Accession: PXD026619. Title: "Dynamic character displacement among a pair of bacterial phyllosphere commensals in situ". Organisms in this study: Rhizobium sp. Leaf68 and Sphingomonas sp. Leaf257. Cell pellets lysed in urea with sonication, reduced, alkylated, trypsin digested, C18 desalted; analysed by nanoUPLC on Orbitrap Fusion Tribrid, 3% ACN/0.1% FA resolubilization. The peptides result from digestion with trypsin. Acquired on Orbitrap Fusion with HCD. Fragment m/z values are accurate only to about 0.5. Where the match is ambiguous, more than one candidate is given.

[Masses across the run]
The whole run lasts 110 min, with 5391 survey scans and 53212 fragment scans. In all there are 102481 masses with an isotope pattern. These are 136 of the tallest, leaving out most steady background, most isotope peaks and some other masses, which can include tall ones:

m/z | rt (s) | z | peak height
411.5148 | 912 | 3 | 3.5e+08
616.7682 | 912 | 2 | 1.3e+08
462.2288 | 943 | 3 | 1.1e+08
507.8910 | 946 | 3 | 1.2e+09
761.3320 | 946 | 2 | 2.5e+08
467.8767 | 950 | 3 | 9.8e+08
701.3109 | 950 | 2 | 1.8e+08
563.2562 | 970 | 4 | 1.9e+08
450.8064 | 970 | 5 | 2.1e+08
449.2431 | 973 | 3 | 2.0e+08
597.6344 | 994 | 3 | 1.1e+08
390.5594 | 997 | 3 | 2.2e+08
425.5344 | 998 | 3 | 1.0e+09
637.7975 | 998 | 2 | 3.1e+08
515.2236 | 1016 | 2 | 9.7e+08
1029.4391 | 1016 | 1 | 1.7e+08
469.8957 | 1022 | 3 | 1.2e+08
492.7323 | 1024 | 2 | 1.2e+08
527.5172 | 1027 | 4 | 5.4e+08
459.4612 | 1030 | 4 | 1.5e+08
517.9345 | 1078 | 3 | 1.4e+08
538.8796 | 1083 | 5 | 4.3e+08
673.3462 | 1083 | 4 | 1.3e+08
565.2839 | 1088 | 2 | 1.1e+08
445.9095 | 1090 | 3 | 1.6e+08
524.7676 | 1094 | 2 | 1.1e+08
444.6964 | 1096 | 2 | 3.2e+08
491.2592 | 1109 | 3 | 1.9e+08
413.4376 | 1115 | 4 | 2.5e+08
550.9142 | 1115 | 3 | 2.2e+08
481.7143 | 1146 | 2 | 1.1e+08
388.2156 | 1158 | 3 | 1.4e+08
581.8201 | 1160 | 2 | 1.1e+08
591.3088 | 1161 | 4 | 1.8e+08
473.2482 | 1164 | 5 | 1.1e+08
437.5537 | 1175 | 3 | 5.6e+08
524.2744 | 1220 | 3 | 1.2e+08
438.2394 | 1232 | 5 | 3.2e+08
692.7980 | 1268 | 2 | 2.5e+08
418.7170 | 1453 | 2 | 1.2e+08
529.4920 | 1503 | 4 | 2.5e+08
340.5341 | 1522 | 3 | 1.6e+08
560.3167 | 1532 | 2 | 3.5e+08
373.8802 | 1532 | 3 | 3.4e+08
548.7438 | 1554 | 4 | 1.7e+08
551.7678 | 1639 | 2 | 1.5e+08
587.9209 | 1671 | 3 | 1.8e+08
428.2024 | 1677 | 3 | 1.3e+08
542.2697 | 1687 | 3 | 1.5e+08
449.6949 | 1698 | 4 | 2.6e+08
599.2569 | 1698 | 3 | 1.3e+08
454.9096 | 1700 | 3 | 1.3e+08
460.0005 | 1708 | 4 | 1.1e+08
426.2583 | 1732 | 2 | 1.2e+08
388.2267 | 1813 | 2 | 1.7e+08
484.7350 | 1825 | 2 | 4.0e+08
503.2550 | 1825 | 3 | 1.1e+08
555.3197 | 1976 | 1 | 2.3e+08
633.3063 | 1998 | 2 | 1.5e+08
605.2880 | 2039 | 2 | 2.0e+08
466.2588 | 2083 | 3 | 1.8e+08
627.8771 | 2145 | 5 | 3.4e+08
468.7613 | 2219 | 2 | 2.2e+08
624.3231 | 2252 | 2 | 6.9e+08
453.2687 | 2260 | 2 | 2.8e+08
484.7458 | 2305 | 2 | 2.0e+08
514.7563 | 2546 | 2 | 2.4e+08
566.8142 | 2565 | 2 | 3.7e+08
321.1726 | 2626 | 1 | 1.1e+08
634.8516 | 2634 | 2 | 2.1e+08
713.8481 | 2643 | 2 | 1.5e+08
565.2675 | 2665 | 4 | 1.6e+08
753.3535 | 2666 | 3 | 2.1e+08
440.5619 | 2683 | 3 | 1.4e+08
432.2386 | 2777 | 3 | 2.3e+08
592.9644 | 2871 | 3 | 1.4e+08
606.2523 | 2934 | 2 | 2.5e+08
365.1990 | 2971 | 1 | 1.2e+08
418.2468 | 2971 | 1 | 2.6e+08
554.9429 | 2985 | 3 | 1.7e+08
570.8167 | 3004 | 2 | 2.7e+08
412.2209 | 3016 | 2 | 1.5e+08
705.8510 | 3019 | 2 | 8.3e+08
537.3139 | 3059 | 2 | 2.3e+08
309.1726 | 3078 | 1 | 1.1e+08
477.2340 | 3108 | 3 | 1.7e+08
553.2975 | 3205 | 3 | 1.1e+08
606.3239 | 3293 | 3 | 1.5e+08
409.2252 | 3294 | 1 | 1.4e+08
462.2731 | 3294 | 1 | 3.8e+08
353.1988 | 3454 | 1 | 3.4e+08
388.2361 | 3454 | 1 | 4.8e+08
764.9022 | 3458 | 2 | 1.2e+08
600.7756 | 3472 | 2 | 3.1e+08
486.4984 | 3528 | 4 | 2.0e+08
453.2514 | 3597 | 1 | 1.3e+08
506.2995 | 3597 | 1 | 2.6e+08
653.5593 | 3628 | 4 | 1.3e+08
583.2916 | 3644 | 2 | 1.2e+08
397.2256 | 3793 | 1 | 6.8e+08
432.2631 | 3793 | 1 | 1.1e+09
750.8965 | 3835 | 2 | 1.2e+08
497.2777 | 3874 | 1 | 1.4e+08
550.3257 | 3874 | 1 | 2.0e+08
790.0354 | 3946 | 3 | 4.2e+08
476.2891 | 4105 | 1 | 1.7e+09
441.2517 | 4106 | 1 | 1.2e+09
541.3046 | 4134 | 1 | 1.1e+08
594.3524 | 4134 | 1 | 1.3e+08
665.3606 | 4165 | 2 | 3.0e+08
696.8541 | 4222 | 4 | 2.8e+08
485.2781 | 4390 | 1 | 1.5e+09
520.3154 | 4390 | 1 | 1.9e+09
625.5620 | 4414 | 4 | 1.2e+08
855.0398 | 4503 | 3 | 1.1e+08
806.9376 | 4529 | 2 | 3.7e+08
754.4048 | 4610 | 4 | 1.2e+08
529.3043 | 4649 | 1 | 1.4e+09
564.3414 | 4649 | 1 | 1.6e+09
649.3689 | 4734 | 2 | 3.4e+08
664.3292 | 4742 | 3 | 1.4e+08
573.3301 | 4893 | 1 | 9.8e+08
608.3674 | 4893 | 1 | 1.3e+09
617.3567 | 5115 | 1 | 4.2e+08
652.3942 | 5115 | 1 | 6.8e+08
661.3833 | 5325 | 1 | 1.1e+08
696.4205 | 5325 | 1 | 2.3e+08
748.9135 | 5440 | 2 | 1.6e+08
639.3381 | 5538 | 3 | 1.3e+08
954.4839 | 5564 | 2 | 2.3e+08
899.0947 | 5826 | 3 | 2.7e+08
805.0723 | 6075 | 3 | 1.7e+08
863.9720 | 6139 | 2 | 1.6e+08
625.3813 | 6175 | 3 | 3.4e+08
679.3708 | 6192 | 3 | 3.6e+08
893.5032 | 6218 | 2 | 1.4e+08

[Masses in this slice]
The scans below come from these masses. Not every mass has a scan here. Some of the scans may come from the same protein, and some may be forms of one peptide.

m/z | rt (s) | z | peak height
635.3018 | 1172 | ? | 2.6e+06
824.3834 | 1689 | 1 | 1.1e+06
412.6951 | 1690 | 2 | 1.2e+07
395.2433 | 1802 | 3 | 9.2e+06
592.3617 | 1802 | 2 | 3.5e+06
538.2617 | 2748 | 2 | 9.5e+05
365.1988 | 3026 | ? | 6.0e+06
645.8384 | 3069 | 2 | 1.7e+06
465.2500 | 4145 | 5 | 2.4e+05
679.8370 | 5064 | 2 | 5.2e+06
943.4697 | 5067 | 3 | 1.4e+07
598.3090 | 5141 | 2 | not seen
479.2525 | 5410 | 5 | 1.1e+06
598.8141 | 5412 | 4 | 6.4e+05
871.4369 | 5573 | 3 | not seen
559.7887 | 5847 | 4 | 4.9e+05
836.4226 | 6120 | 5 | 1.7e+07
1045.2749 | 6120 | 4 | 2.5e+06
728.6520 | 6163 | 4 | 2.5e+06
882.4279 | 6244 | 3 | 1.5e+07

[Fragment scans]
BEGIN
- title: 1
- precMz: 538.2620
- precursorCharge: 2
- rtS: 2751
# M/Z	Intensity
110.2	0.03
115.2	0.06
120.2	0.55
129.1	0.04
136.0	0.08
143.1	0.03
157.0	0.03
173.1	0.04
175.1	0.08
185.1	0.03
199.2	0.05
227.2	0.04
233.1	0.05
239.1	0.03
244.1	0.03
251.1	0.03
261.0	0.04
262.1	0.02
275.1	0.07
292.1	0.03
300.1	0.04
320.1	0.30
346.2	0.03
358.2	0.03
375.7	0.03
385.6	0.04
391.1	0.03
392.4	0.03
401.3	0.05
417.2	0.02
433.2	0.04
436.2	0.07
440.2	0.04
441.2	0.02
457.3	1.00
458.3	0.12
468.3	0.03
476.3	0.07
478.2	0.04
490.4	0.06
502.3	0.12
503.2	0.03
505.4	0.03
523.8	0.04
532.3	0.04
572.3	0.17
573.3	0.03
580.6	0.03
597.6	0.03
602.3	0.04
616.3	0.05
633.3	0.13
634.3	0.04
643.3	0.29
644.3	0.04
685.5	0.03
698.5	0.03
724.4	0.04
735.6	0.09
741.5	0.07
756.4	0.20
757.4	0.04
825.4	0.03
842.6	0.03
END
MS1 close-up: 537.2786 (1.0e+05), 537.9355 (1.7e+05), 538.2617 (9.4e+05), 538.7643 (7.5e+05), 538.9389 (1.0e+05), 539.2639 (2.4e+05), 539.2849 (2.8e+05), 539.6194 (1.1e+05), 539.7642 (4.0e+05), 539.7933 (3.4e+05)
Candidates, best first: {"DGFLADPANR": "almost certain"}
Identified fragments:
mz,ion
120.2,imm(F)
173.1,b2
175.1,y1
292.1,a3
320.1,b3
433.2,b4
440.2,y4-NH3
457.3,y4
458.3,y4 13C
572.3,y5
573.3,y5 13C
643.3,y6
644.3,y6 13C
756.4,y7
757.4,y7 13C

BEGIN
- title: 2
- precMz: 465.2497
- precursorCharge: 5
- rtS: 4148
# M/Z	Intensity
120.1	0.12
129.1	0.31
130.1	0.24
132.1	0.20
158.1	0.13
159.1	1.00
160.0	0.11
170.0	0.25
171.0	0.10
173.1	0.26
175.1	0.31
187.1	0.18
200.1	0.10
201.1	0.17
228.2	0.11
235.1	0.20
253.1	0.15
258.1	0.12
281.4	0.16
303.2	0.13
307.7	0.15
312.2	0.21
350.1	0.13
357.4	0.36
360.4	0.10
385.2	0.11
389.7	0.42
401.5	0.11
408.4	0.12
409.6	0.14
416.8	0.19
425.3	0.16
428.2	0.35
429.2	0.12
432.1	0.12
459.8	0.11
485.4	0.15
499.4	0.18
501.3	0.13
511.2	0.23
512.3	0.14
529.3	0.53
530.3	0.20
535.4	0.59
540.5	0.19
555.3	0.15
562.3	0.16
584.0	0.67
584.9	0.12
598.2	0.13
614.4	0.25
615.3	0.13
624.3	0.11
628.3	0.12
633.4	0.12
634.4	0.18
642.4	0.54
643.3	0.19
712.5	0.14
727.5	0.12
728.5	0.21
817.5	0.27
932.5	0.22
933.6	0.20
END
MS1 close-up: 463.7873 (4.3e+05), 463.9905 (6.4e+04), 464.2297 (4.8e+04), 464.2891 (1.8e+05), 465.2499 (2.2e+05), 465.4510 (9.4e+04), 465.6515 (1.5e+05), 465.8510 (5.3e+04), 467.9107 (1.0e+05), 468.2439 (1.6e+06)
Candidates, best first: {"GRVDTLWAGVTPHDALAHLHR": "almost certain"}
Identified fragments:
mz,ion
158.1,y1-NH3
159.1,imm(W)
175.1,y1
312.2,y2
389.7,y10+++
425.3,y3
428.2,b4
429.2,b4 13C
501.3,a5
529.3,b5
530.3,b5 13C
535.4,y9++
562.3,y4
584.0,y10++
614.4,a6
624.3,b6-H2O
633.4,y5
634.4,y11++
642.4,b6
643.3,b6 13C
712.5,y13++
728.5,y6-H2O
817.5,y7
932.5,y8

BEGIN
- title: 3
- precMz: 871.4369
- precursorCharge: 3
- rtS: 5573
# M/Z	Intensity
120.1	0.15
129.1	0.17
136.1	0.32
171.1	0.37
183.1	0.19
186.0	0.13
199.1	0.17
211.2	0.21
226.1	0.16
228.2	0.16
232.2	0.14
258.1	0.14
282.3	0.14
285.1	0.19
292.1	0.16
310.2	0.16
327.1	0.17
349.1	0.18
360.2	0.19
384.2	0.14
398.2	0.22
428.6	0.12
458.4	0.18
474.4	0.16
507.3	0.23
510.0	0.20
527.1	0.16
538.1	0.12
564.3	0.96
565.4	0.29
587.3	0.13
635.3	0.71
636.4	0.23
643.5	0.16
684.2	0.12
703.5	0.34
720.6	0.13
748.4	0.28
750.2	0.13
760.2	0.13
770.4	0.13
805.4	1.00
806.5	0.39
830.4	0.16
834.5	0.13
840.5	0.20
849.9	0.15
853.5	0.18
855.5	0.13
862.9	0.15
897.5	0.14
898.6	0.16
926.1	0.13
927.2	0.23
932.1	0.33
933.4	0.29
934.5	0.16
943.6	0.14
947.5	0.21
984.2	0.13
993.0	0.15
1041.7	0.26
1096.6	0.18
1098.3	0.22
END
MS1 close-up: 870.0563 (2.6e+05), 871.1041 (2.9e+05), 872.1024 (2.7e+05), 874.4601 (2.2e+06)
Candidates, best first: unknown

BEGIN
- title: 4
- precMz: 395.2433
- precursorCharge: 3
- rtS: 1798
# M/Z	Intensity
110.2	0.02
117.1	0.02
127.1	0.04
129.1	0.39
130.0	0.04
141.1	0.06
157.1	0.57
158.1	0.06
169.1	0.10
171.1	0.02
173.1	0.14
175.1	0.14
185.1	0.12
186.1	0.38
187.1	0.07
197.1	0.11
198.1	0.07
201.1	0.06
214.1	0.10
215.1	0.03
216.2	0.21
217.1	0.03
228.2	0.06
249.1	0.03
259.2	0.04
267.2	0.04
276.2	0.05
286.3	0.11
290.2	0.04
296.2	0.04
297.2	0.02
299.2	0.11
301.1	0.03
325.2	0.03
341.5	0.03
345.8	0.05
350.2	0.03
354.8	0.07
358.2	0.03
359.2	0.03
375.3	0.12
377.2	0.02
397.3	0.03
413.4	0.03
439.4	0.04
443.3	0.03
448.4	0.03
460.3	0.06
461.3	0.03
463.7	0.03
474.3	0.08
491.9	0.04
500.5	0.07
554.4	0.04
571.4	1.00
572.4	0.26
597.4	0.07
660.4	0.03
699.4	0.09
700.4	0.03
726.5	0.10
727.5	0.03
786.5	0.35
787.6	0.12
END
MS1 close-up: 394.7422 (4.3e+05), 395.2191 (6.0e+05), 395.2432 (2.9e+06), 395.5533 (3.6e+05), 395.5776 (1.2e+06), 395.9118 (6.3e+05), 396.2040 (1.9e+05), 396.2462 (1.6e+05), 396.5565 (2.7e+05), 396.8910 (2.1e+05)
Candidates, best first: {"ALNVSKPVVTR": "almost certain"}
Identified fragments:
mz,ion
157.1,y1-H2O or a2
175.1,y1
185.1,b2
276.2,y2
286.3,y5++
299.2,b3
350.2,y6++
358.2,y3-NH3
375.3,y3
443.3,y8++
474.3,y4
500.5,y9++
571.4,y5
572.4,y5 13C
699.4,y6
700.4,y6 13C
786.5,y7
787.6,y7 13C

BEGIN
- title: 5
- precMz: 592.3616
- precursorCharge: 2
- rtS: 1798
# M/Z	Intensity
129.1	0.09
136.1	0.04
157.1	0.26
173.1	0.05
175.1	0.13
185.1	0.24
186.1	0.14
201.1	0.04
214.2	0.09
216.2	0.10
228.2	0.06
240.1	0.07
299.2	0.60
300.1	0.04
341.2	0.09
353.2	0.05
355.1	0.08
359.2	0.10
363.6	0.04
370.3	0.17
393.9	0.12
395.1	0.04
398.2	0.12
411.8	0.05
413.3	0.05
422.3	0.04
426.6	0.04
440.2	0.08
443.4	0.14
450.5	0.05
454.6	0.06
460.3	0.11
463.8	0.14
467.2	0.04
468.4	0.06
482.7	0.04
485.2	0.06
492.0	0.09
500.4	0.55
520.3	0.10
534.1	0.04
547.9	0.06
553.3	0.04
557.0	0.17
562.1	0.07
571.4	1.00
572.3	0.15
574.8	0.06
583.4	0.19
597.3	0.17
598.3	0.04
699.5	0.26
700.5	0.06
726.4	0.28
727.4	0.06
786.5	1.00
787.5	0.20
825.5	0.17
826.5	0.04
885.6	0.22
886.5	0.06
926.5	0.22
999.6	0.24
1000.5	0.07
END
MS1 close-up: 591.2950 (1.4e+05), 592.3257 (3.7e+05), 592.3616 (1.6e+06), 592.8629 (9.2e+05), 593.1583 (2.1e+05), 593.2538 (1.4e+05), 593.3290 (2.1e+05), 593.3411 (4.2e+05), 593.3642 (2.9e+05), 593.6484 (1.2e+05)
The same neutral mass as scan 4, at another charge and at about the same time. The peaks in common include scan 4's b2, b3, y1, y5, y6, y7, y8++ and y9++.
Candidates, best first: {"ALNVSKPVVTR": "almost certain"}
Identified fragments:
mz,ion
157.1,a2 or y1-H2O
175.1,y1
185.1,b2
299.2,b3
370.3,a4
393.9,y7++
398.2,b4
443.4,y8++
467.2,b5-H2O
485.2,b5
500.4,y9++
553.3,y5-H2O
557.0,y10++
571.4,y5
572.3,y5 13C
583.4,prec-H2O++
699.5,y6
700.5,y6 13C
786.5,y7
787.5,y7 13C
885.6,y8
886.5,y8 13C
999.6,y9
1000.5,y9 13C

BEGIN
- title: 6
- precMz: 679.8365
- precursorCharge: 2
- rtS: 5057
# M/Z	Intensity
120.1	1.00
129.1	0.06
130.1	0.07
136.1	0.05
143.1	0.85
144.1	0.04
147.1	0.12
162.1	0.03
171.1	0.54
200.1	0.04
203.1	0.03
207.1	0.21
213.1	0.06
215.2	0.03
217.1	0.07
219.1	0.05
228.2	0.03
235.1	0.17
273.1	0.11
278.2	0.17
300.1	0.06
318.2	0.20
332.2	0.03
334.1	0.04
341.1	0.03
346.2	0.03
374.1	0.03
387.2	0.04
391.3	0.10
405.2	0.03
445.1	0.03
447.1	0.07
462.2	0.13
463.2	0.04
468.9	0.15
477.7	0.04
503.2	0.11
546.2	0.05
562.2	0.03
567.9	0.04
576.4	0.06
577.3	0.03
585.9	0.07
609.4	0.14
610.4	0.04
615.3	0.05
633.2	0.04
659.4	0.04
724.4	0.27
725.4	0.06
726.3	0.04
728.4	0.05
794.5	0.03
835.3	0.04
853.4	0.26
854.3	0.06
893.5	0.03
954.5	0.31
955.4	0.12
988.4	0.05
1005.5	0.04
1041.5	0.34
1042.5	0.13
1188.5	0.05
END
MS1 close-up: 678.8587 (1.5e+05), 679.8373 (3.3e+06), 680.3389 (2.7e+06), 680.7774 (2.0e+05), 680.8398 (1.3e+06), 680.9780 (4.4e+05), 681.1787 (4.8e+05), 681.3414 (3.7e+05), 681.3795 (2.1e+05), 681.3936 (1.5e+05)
Candidates, best first: {"AVFSTEDFALMK": "almost certain"}
Identified fragments:
mz,ion
120.1,imm(F)
129.1,y1-H2O
130.1,y1-NH3
143.1,a2
147.1,y1
171.1,b2
278.2,y2
300.1,b3-H2O
318.2,b3
387.2,b4-H2O
391.3,y3
405.2,b4
462.2,y4
463.2,y4 13C
468.9,y8-H2O++
477.7,y8++
609.4,y5
610.4,y5 13C
724.4,y6
725.4,y6 13C
835.3,y7-H2O
853.4,y7
854.3,y7 13C
954.5,y8
955.4,y8 13C
1041.5,y9
1042.5,y9 13C
1188.5,y10

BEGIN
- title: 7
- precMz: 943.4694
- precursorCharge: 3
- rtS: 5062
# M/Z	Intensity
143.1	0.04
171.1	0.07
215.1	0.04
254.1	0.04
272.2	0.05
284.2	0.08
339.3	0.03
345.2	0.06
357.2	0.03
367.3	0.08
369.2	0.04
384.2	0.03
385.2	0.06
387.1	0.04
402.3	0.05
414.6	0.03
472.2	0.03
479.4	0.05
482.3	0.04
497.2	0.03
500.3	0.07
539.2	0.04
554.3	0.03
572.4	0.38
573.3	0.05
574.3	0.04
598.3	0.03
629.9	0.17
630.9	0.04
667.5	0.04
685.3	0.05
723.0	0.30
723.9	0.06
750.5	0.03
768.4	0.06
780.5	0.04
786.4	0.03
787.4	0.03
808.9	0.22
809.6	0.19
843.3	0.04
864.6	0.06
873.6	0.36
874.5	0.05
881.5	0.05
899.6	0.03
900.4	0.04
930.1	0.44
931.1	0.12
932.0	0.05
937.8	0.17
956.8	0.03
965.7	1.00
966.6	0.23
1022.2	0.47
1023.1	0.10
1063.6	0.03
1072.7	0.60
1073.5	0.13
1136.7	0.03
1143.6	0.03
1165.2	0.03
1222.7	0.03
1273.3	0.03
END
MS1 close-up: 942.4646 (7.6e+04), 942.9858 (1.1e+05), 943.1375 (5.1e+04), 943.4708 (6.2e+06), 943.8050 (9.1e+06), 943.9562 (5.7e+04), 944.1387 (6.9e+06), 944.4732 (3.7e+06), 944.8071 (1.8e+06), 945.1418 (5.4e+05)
Candidates, best first: {"LGLTDGQTIALEGDADDGEERVVEGLR": "almost certain"}
Identified fragments:
mz,ion
143.1,a2
171.1,b2
284.2,b3
345.2,y3
357.2,a4
367.3,b4-H2O
385.2,b4
479.4,y8++
500.3,b5
572.4,y10++
629.9,y11++
685.3,b7
723.0,y13++
768.4,b8-H2O
780.5,y14++
786.4,b8
808.9,y15++
873.6,y16++
881.5,b9-H2O
930.1,y17++
937.8,prec-H2O+++
965.7,y18++
1022.2,y19++
1072.7,y20++
1136.7,y21++
1143.6,y10
1165.2,y22++
1222.7,y23++
1273.3,y24++

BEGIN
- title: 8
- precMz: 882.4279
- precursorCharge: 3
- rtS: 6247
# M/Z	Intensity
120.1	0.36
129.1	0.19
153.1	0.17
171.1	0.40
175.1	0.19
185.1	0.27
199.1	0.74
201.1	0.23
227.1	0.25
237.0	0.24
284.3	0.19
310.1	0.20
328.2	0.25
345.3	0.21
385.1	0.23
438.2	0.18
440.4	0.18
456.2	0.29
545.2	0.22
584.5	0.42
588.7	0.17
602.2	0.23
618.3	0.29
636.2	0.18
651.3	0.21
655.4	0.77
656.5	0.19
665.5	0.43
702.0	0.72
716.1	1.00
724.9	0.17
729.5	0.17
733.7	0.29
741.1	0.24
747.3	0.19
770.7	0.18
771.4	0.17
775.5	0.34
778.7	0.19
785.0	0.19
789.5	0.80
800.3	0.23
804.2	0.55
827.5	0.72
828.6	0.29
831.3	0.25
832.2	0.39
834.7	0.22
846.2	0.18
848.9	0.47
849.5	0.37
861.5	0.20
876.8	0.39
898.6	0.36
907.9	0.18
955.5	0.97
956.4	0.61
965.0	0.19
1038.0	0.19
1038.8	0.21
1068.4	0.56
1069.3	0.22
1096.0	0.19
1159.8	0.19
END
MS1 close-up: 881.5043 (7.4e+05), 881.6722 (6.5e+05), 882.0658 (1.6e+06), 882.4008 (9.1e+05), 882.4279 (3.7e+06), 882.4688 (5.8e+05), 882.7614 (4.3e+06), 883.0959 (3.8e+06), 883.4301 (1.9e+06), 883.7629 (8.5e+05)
Candidates, best first: {"TPEGADFLEEFGHFIGAGDAPALQR": "almost certain"}
Identified fragments:
mz,ion
120.1,imm(F)
171.1,a2
175.1,y1
199.1,b2
310.1,b3-H2O
328.2,b3
385.1,b4
438.2,b5-H2O
456.2,b5
584.5,y5
655.4,y6
656.5,y6 13C
716.1,b13++
789.5,b14++
827.5,y8
828.6,y8 13C
831.3,b8
846.2,b15++
848.9,y24+++
876.8,prec-H2O+++
898.6,y9
907.9,y17++
955.5,y10
956.4,y10 13C
965.0,y18++
1038.0,y19++
1096.0,y20++
1159.8,y22++

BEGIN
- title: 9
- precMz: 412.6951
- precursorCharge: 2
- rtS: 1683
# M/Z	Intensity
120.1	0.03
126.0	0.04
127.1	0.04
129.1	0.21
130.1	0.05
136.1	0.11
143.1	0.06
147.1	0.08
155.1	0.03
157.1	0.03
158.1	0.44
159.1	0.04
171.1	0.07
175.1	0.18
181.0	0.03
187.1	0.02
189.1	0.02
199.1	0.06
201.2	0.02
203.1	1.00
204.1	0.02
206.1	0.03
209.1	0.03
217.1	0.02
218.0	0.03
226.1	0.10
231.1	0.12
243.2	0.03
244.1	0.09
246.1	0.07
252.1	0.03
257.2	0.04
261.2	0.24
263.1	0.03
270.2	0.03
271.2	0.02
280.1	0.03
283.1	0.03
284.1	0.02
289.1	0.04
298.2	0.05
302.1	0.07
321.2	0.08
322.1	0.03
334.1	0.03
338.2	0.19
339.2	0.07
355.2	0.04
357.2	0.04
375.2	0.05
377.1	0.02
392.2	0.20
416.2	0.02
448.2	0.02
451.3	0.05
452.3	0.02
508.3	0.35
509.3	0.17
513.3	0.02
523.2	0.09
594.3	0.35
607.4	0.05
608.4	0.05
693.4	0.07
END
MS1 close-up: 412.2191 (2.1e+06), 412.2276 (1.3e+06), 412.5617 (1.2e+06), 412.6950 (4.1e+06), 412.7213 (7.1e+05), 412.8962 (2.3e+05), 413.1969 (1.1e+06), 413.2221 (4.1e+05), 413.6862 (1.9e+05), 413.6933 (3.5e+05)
Candidates, best first: {"MVAMMNK": "almost certain"}
Identified fragments:
mz,ion
129.1,y1-H2O
147.1,y1
203.1,a2
231.1,b2
243.2,y2-H2O
244.1,y2-NH3
261.2,y2
302.1,b3
375.2,y3-NH3
392.2,y3
523.2,y4
594.3,y5
693.4,y6

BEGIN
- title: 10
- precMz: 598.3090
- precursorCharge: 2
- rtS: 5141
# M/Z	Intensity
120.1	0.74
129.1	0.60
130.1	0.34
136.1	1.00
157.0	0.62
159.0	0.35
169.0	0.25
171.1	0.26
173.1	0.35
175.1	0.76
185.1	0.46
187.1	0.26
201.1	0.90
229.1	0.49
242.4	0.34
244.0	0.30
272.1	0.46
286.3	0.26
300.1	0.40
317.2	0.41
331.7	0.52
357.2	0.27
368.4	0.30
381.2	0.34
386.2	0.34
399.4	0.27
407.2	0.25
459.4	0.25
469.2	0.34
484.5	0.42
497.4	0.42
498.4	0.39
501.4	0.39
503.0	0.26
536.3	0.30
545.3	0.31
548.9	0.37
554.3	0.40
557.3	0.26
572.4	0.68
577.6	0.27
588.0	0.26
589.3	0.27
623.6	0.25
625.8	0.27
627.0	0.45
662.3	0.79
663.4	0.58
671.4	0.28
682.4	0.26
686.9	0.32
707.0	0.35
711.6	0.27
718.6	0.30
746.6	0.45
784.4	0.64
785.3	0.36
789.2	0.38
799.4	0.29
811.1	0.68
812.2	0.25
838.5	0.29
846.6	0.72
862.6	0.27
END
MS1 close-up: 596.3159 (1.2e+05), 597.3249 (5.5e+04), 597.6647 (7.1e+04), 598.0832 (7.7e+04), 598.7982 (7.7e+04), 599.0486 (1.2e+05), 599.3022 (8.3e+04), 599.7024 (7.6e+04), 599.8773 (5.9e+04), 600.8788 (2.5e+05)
Candidates, best first: unidentified

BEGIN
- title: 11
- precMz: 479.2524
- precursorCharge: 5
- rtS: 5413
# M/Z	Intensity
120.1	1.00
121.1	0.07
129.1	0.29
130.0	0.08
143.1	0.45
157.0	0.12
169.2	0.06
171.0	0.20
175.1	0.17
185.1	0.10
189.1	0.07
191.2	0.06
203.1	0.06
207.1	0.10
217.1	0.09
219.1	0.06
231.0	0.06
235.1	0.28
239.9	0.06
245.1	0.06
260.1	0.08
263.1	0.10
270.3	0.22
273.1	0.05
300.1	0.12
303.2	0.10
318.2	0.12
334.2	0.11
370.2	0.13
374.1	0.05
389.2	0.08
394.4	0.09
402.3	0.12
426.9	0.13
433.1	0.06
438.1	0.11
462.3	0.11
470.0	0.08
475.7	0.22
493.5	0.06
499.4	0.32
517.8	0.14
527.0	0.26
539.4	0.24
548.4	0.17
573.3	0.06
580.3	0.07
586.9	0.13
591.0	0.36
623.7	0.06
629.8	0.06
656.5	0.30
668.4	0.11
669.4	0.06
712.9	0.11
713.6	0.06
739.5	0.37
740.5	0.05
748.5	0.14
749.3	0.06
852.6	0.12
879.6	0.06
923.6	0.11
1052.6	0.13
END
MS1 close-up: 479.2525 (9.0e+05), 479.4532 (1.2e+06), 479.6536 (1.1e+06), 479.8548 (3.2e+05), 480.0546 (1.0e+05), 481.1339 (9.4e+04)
Candidates, best first: {"AVFSTEDFALMKEAIAEHVKR": "almost certain"}
Identified fragments:
mz,ion
120.1,imm(F)
143.1,a2
157.0,y1-H2O
171.0,b2
175.1,y1
270.3,y4++
300.1,b3-H2O
303.2,y2
318.2,b3
370.2,y6++
394.4,y10+++
402.3,y3
426.9,y7++
438.1,y11+++
462.3,y8++
499.4,y13+++
527.0,y9++
539.4,y4
548.4,y14+++
586.9,y15+++
591.0,y10++
656.5,y11++
668.4,y5
669.4,y5 13C
712.9,y12++
739.5,y6
740.5,y6 13C
748.5,y13++
852.6,y7
879.6,y15++
923.6,y8
1052.6,y9

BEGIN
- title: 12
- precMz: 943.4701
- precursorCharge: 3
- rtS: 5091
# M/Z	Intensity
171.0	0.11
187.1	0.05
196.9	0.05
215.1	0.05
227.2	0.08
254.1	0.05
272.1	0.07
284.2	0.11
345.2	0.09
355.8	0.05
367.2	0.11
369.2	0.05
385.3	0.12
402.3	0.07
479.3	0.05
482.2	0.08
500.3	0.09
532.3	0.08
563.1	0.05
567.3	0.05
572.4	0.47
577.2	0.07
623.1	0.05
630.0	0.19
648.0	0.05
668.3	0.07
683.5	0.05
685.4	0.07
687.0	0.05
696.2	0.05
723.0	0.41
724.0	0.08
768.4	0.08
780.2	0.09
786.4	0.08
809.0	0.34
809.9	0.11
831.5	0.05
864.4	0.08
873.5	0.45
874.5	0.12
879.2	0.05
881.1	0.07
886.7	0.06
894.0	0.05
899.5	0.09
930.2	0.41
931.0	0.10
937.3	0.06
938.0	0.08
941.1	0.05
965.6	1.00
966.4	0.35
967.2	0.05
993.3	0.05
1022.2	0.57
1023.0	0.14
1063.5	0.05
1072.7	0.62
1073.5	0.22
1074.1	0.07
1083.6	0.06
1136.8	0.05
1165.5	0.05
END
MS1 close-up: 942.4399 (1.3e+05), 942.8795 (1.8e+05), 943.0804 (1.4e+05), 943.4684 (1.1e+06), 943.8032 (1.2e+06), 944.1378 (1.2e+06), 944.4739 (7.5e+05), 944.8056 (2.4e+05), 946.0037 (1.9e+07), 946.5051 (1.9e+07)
The same precursor as scan 7 and at about the same time. The peaks in common include that scan's y14++, y15++, y16++, y17++, y18++, y19++, y20++ and y21++.
Candidates, best first: {"LGLTDGQTIALEGDADDGEERVVEGLR": "almost certain"}
Identified fragments:
mz,ion
171.0,b2
284.2,b3
345.2,y3
367.2,b4-H2O
385.3,b4
479.3,y8++
500.3,b5
572.4,y10++
630.0,y11++
668.3,b7-NH3
685.4,b7
723.0,y13++
768.4,b8-H2O
780.2,y14++
786.4,b8
809.0,y15++
864.4,y16-H2O++
873.5,y16++
899.5,b9
930.2,y17++
965.6,y18++
1022.2,y19++
1072.7,y20++
1083.6,b11
1136.8,y21++

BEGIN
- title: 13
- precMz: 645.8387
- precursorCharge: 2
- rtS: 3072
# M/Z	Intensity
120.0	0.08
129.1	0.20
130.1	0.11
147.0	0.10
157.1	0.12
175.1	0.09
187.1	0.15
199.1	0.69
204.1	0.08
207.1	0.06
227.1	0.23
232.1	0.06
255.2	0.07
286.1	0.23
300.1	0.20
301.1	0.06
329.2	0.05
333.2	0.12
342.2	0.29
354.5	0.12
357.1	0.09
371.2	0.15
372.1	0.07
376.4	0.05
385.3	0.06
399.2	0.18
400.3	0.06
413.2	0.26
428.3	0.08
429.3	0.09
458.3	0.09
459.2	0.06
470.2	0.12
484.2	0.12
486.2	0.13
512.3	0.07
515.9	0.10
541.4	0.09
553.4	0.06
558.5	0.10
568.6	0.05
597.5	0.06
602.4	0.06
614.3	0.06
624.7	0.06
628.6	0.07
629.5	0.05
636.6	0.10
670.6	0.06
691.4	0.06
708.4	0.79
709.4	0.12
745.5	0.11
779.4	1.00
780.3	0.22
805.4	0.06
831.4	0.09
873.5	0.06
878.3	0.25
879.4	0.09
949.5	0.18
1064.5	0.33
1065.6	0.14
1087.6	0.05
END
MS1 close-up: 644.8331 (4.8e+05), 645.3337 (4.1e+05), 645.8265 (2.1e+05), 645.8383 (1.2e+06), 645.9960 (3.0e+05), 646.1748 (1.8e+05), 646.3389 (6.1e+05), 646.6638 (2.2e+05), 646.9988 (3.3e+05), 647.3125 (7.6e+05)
Candidates, best first: {"LIDAVAPYDSAR": "almost certain"}
Identified fragments:
mz,ion
157.1,y1-H2O
175.1,y1
199.1,a2
227.1,b2
333.2,y3
342.2,b3
385.3,a4
413.2,b4
484.2,a5
512.3,b5
691.4,y6-NH3
708.4,y6
709.4,y6 13C
779.4,y7
780.3,y7 13C
878.3,y8
879.4,y8 13C
949.5,y9
1064.5,y10
1065.6,y10 13C

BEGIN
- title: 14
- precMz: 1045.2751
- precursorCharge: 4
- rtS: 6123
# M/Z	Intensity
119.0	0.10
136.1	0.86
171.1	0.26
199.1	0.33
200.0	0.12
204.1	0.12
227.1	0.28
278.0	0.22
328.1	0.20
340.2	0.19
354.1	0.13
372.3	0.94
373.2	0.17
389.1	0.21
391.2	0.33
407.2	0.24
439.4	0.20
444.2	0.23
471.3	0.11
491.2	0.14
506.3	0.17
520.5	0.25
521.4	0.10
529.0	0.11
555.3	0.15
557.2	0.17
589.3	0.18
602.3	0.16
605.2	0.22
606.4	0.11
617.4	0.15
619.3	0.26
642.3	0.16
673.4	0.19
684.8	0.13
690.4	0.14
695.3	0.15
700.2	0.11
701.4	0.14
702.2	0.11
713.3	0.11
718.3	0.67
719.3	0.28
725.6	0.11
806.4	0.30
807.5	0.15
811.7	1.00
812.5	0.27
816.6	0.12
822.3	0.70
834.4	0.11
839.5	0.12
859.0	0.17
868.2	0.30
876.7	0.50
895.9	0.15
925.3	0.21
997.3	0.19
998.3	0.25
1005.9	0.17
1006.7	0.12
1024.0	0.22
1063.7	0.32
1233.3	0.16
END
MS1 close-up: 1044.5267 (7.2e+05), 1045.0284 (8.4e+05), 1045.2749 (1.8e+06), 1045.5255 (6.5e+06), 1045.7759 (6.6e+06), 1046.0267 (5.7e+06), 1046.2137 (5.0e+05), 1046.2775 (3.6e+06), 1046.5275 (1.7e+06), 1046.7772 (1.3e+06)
Candidates, best first: {"VVEYNIPEGC[Carbamidomethyl]IGGYYPELNYLIPLEHHALESHVPAGK": "highly likely"}
Identified fragments:
mz,ion
136.1,imm(Y)
171.1,a2
199.1,b2
204.1,y2
328.1,b3
354.1,y4-H2O
372.3,y4
373.2,y4 13C
471.3,y5
491.2,b4
605.2,b5
606.4,b5 13C
690.4,a6
695.3,y7
700.2,b6-H2O
718.3,b6
719.3,b6 13C
806.4,y8-H2O
807.5,y8-H2O 13C
811.7,y15++
822.3,y22+++
868.2,y16++
876.7,y23+++
1005.9,y18++

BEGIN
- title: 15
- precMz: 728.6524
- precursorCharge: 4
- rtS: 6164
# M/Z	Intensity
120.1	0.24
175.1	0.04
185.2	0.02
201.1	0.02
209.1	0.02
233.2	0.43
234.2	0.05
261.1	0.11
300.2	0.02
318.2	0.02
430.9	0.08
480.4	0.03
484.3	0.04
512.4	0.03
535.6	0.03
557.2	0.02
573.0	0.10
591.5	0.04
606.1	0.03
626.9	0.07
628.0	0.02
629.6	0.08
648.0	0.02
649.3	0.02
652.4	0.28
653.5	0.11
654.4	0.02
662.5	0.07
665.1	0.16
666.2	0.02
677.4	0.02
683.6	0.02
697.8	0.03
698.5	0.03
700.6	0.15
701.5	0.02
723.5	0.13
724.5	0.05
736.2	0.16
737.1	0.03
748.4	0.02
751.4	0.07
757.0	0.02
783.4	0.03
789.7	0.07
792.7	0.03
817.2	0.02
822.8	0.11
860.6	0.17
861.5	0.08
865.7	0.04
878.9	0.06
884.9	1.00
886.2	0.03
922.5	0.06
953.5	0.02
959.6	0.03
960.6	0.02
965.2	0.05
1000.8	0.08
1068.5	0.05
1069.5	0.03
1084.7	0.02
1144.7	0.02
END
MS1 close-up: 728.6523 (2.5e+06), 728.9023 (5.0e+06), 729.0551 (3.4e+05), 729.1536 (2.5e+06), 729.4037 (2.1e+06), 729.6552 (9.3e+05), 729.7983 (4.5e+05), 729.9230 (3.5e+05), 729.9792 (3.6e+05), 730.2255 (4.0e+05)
Candidates, best first: {"FIGEVDRPVAEDIAAALGQVHAPAPLVR": "almost certain"}
Identified fragments:
mz,ion
120.1,imm(F)
175.1,y1
233.2,a2
261.1,b2
318.2,b3
484.3,y4
573.0,y11++
652.4,y6
653.5,y6 13C
665.1,b12++ or y13++
700.6,y14++
723.5,y7
724.5,y7 13C
736.2,y15++
757.0,b14++
822.8,y24+++
860.6,y8
861.5,y8 13C
884.9,b17++ or y26+++
959.6,y9
960.6,y9 13C
1084.7,b10
1144.7,y11

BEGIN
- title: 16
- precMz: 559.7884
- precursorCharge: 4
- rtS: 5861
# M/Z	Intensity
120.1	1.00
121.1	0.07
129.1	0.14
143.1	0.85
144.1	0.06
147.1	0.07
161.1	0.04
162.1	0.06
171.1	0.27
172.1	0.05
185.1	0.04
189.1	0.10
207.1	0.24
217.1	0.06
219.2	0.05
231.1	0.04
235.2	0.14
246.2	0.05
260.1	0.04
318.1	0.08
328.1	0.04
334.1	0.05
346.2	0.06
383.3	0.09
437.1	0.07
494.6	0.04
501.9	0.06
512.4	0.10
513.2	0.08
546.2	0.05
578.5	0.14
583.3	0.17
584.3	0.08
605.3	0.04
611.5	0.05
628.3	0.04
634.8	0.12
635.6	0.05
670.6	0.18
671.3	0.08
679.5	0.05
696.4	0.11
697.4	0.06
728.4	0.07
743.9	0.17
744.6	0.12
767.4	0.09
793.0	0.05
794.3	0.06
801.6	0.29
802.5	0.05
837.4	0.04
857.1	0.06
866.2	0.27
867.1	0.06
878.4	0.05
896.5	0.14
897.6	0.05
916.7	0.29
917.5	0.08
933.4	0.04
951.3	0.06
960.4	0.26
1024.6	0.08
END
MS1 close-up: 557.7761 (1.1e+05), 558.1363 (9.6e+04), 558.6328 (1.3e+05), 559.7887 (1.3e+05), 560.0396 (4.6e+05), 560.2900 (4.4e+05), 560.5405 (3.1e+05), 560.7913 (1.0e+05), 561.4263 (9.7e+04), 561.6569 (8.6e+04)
Against scan 11, the neutral mass is about 156.10 Da lighter. Recurring here: that scan's b2 and b3. Shifted by that mass: that scan's y2 to 147.1 (y1 here), y3 to 246.2 (y2 here), y4 to 383.3 (y3 here), y5 to 512.4 (y4 here), y6 to 583.3 (y5 here).
Candidates, best first: {"AVFSTEDFALMKEAIAEHVK": "almost certain"}
Identified fragments:
mz,ion
120.1,imm(F)
129.1,y1-H2O
143.1,a2
147.1,y1
171.1,b2
246.2,y2
318.1,b3
383.3,y3
512.4,y4
578.5,y10++
583.3,y5
584.3,y5 13C
670.6,y12++
679.5,y6-NH3
696.4,y6
697.4,y6 13C
743.9,y13++
767.4,y7
801.6,y14++
866.2,y15++
878.4,y8-H2O
896.5,y8
916.7,y16++
960.4,y17++
1024.6,y9

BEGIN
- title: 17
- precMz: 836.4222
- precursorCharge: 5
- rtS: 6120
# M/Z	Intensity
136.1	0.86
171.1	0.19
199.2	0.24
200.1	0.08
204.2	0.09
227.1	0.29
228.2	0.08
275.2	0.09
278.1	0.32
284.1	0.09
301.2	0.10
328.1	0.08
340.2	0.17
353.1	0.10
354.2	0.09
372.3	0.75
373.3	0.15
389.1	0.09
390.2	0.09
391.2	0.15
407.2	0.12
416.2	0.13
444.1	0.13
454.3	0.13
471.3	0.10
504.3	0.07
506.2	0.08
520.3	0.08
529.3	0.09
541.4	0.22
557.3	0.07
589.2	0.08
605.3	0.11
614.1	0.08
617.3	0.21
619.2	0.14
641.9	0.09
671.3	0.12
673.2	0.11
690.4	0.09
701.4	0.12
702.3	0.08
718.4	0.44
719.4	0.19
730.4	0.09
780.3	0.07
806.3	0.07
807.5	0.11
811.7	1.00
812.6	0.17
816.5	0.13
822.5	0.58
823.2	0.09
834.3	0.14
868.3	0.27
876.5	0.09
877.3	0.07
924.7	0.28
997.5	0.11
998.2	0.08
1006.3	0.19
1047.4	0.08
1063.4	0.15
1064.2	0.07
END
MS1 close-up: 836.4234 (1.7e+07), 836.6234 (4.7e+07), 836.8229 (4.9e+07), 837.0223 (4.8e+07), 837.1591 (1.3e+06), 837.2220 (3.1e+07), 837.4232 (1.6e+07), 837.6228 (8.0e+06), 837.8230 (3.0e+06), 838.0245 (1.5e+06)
Same neutral mass as scan 14, in a different charge state and at about the same time. Recurring here: scan 14's b6, y2, y4, y5, y15++, y16++, y18++ and y22+++.
Candidates, best first: {"VVEYNIPEGC[Carbamidomethyl]IGGYYPELNYLIPLEHHALESHVPAGK": "highly likely"}
Identified fragments:
mz,ion
136.1,imm(Y)
171.1,a2
199.2,b2
204.2,y2
275.2,y3
328.1,b3
372.3,y4
373.3,y4 13C
454.3,y5-NH3
471.3,y5
605.3,b5
641.9,y12++
671.3,y18+++
690.4,a6
701.4,b6-NH3
718.4,b6
719.4,b6 13C
806.3,y8-H2O
807.5,y8-NH3
811.7,y15++
822.5,y22+++
868.3,y16++
924.7,y17++
1006.3,y18++
1063.4,y19++

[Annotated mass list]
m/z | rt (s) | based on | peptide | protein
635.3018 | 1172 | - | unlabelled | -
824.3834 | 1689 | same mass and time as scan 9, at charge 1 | MVAMMNK | FdhF/YdeP family oxidoreductase (A0ABU5LVE4)
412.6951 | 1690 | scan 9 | MVAMMNK | FdhF/YdeP family oxidoreductase (A0ABU5LVE4)
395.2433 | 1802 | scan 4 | ALNVSKPVVTR | MarR family transcriptional regulator (A0A147I7H9)
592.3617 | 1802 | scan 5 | ALNVSKPVVTR | MarR family transcriptional regulator (A0A147I7H9)
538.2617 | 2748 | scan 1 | DGFLADPANR | Peptide/nickel transport system substrate-binding protein (A0A7W6JQS1)
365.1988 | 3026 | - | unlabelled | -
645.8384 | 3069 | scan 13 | LIDAVAPYDSAR | Peptide/nickel transport system substrate-binding protein (A0A7W6JQS1)
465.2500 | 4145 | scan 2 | GRVDTLWAGVTPHDALAHLHR | RNA 2',3'-cyclic phosphodiesterase (A0A147J733)
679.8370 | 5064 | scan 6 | AVFSTEDFALMK | Uncharacterized protein (A0ABU5LQ84)
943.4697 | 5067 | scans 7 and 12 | LGLTDGQTIALEGDADDGEERVVEGLR | FdhF/YdeP family oxidoreductase (A0ABU5LVE4)
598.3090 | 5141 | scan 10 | unlabelled | -
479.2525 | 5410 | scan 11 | AVFSTEDFALMKEAIAEHVKR | Uncharacterized protein (A0ABU5LQ84)
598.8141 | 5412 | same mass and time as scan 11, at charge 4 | AVFSTEDFALMKEAIAEHVKR | Uncharacterized protein (A0ABU5LQ84)
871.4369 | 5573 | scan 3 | unlabelled | -
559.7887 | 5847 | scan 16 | AVFSTEDFALMKEAIAEHVK | Uncharacterized protein (A0ABU5LQ84)
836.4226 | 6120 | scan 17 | VVEYNIPEGC[Carbamidomethyl]IGGYYPELNYLIPLEHHALESHVPAGK | FdhF/YdeP family oxidoreductase (A0ABU5LVE4)
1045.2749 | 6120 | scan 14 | VVEYNIPEGC[Carbamidomethyl]IGGYYPELNYLIPLEHHALESHVPAGK | FdhF/YdeP family oxidoreductase (A0ABU5LVE4)
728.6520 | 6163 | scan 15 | FIGEVDRPVAEDIAAALGQVHAPAPLVR | RNA 2',3'-cyclic phosphodiesterase (A0A147J733)
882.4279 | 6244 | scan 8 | TPEGADFLEEFGHFIGAGDAPALQR | MarR family transcriptional regulator (A0A147I7H9)

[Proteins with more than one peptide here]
- Scans 1 and 13: 2 peptides of Peptide/nickel transport system substrate-binding protein (GGR46_000329, A0A7W6JQS1, Sphingomonas kyeonggiensis). These scans cover residues 270-279 and 391-402 of its 486 residues.
- Scans 2 and 15: 2 peptides of RNA 2',3'-cyclic phosphodiesterase (NS258_13155, A0A147J733, Sphingomonas sanguinis). These scans cover residues 42-69 and 80-100 of its 183 residues.
- Scans 4, 5 and 8: 2 peptides of MarR family transcriptional regulator (HKX05_02965, A0A147I7H9, Sphingomonas sanguinis). These scans cover residues 41-51 and 79-103 of its 106 residues.
- Scans 6, 11 and 16: 3 peptides of Uncharacterized protein (N4G62_07655, A0ABU5LQ84, Sphingomonas sanguinis). These scans cover residues 10-30 of its 52 residues.
- Scans 7, 9, 12, 14 and 17: 3 peptides of FdhF/YdeP family oxidoreductase (N4G62_17885, A0ABU5LVE4, Sphingomonas sanguinis). These scans cover residues 677-683 and 689-752 of its 762 residues.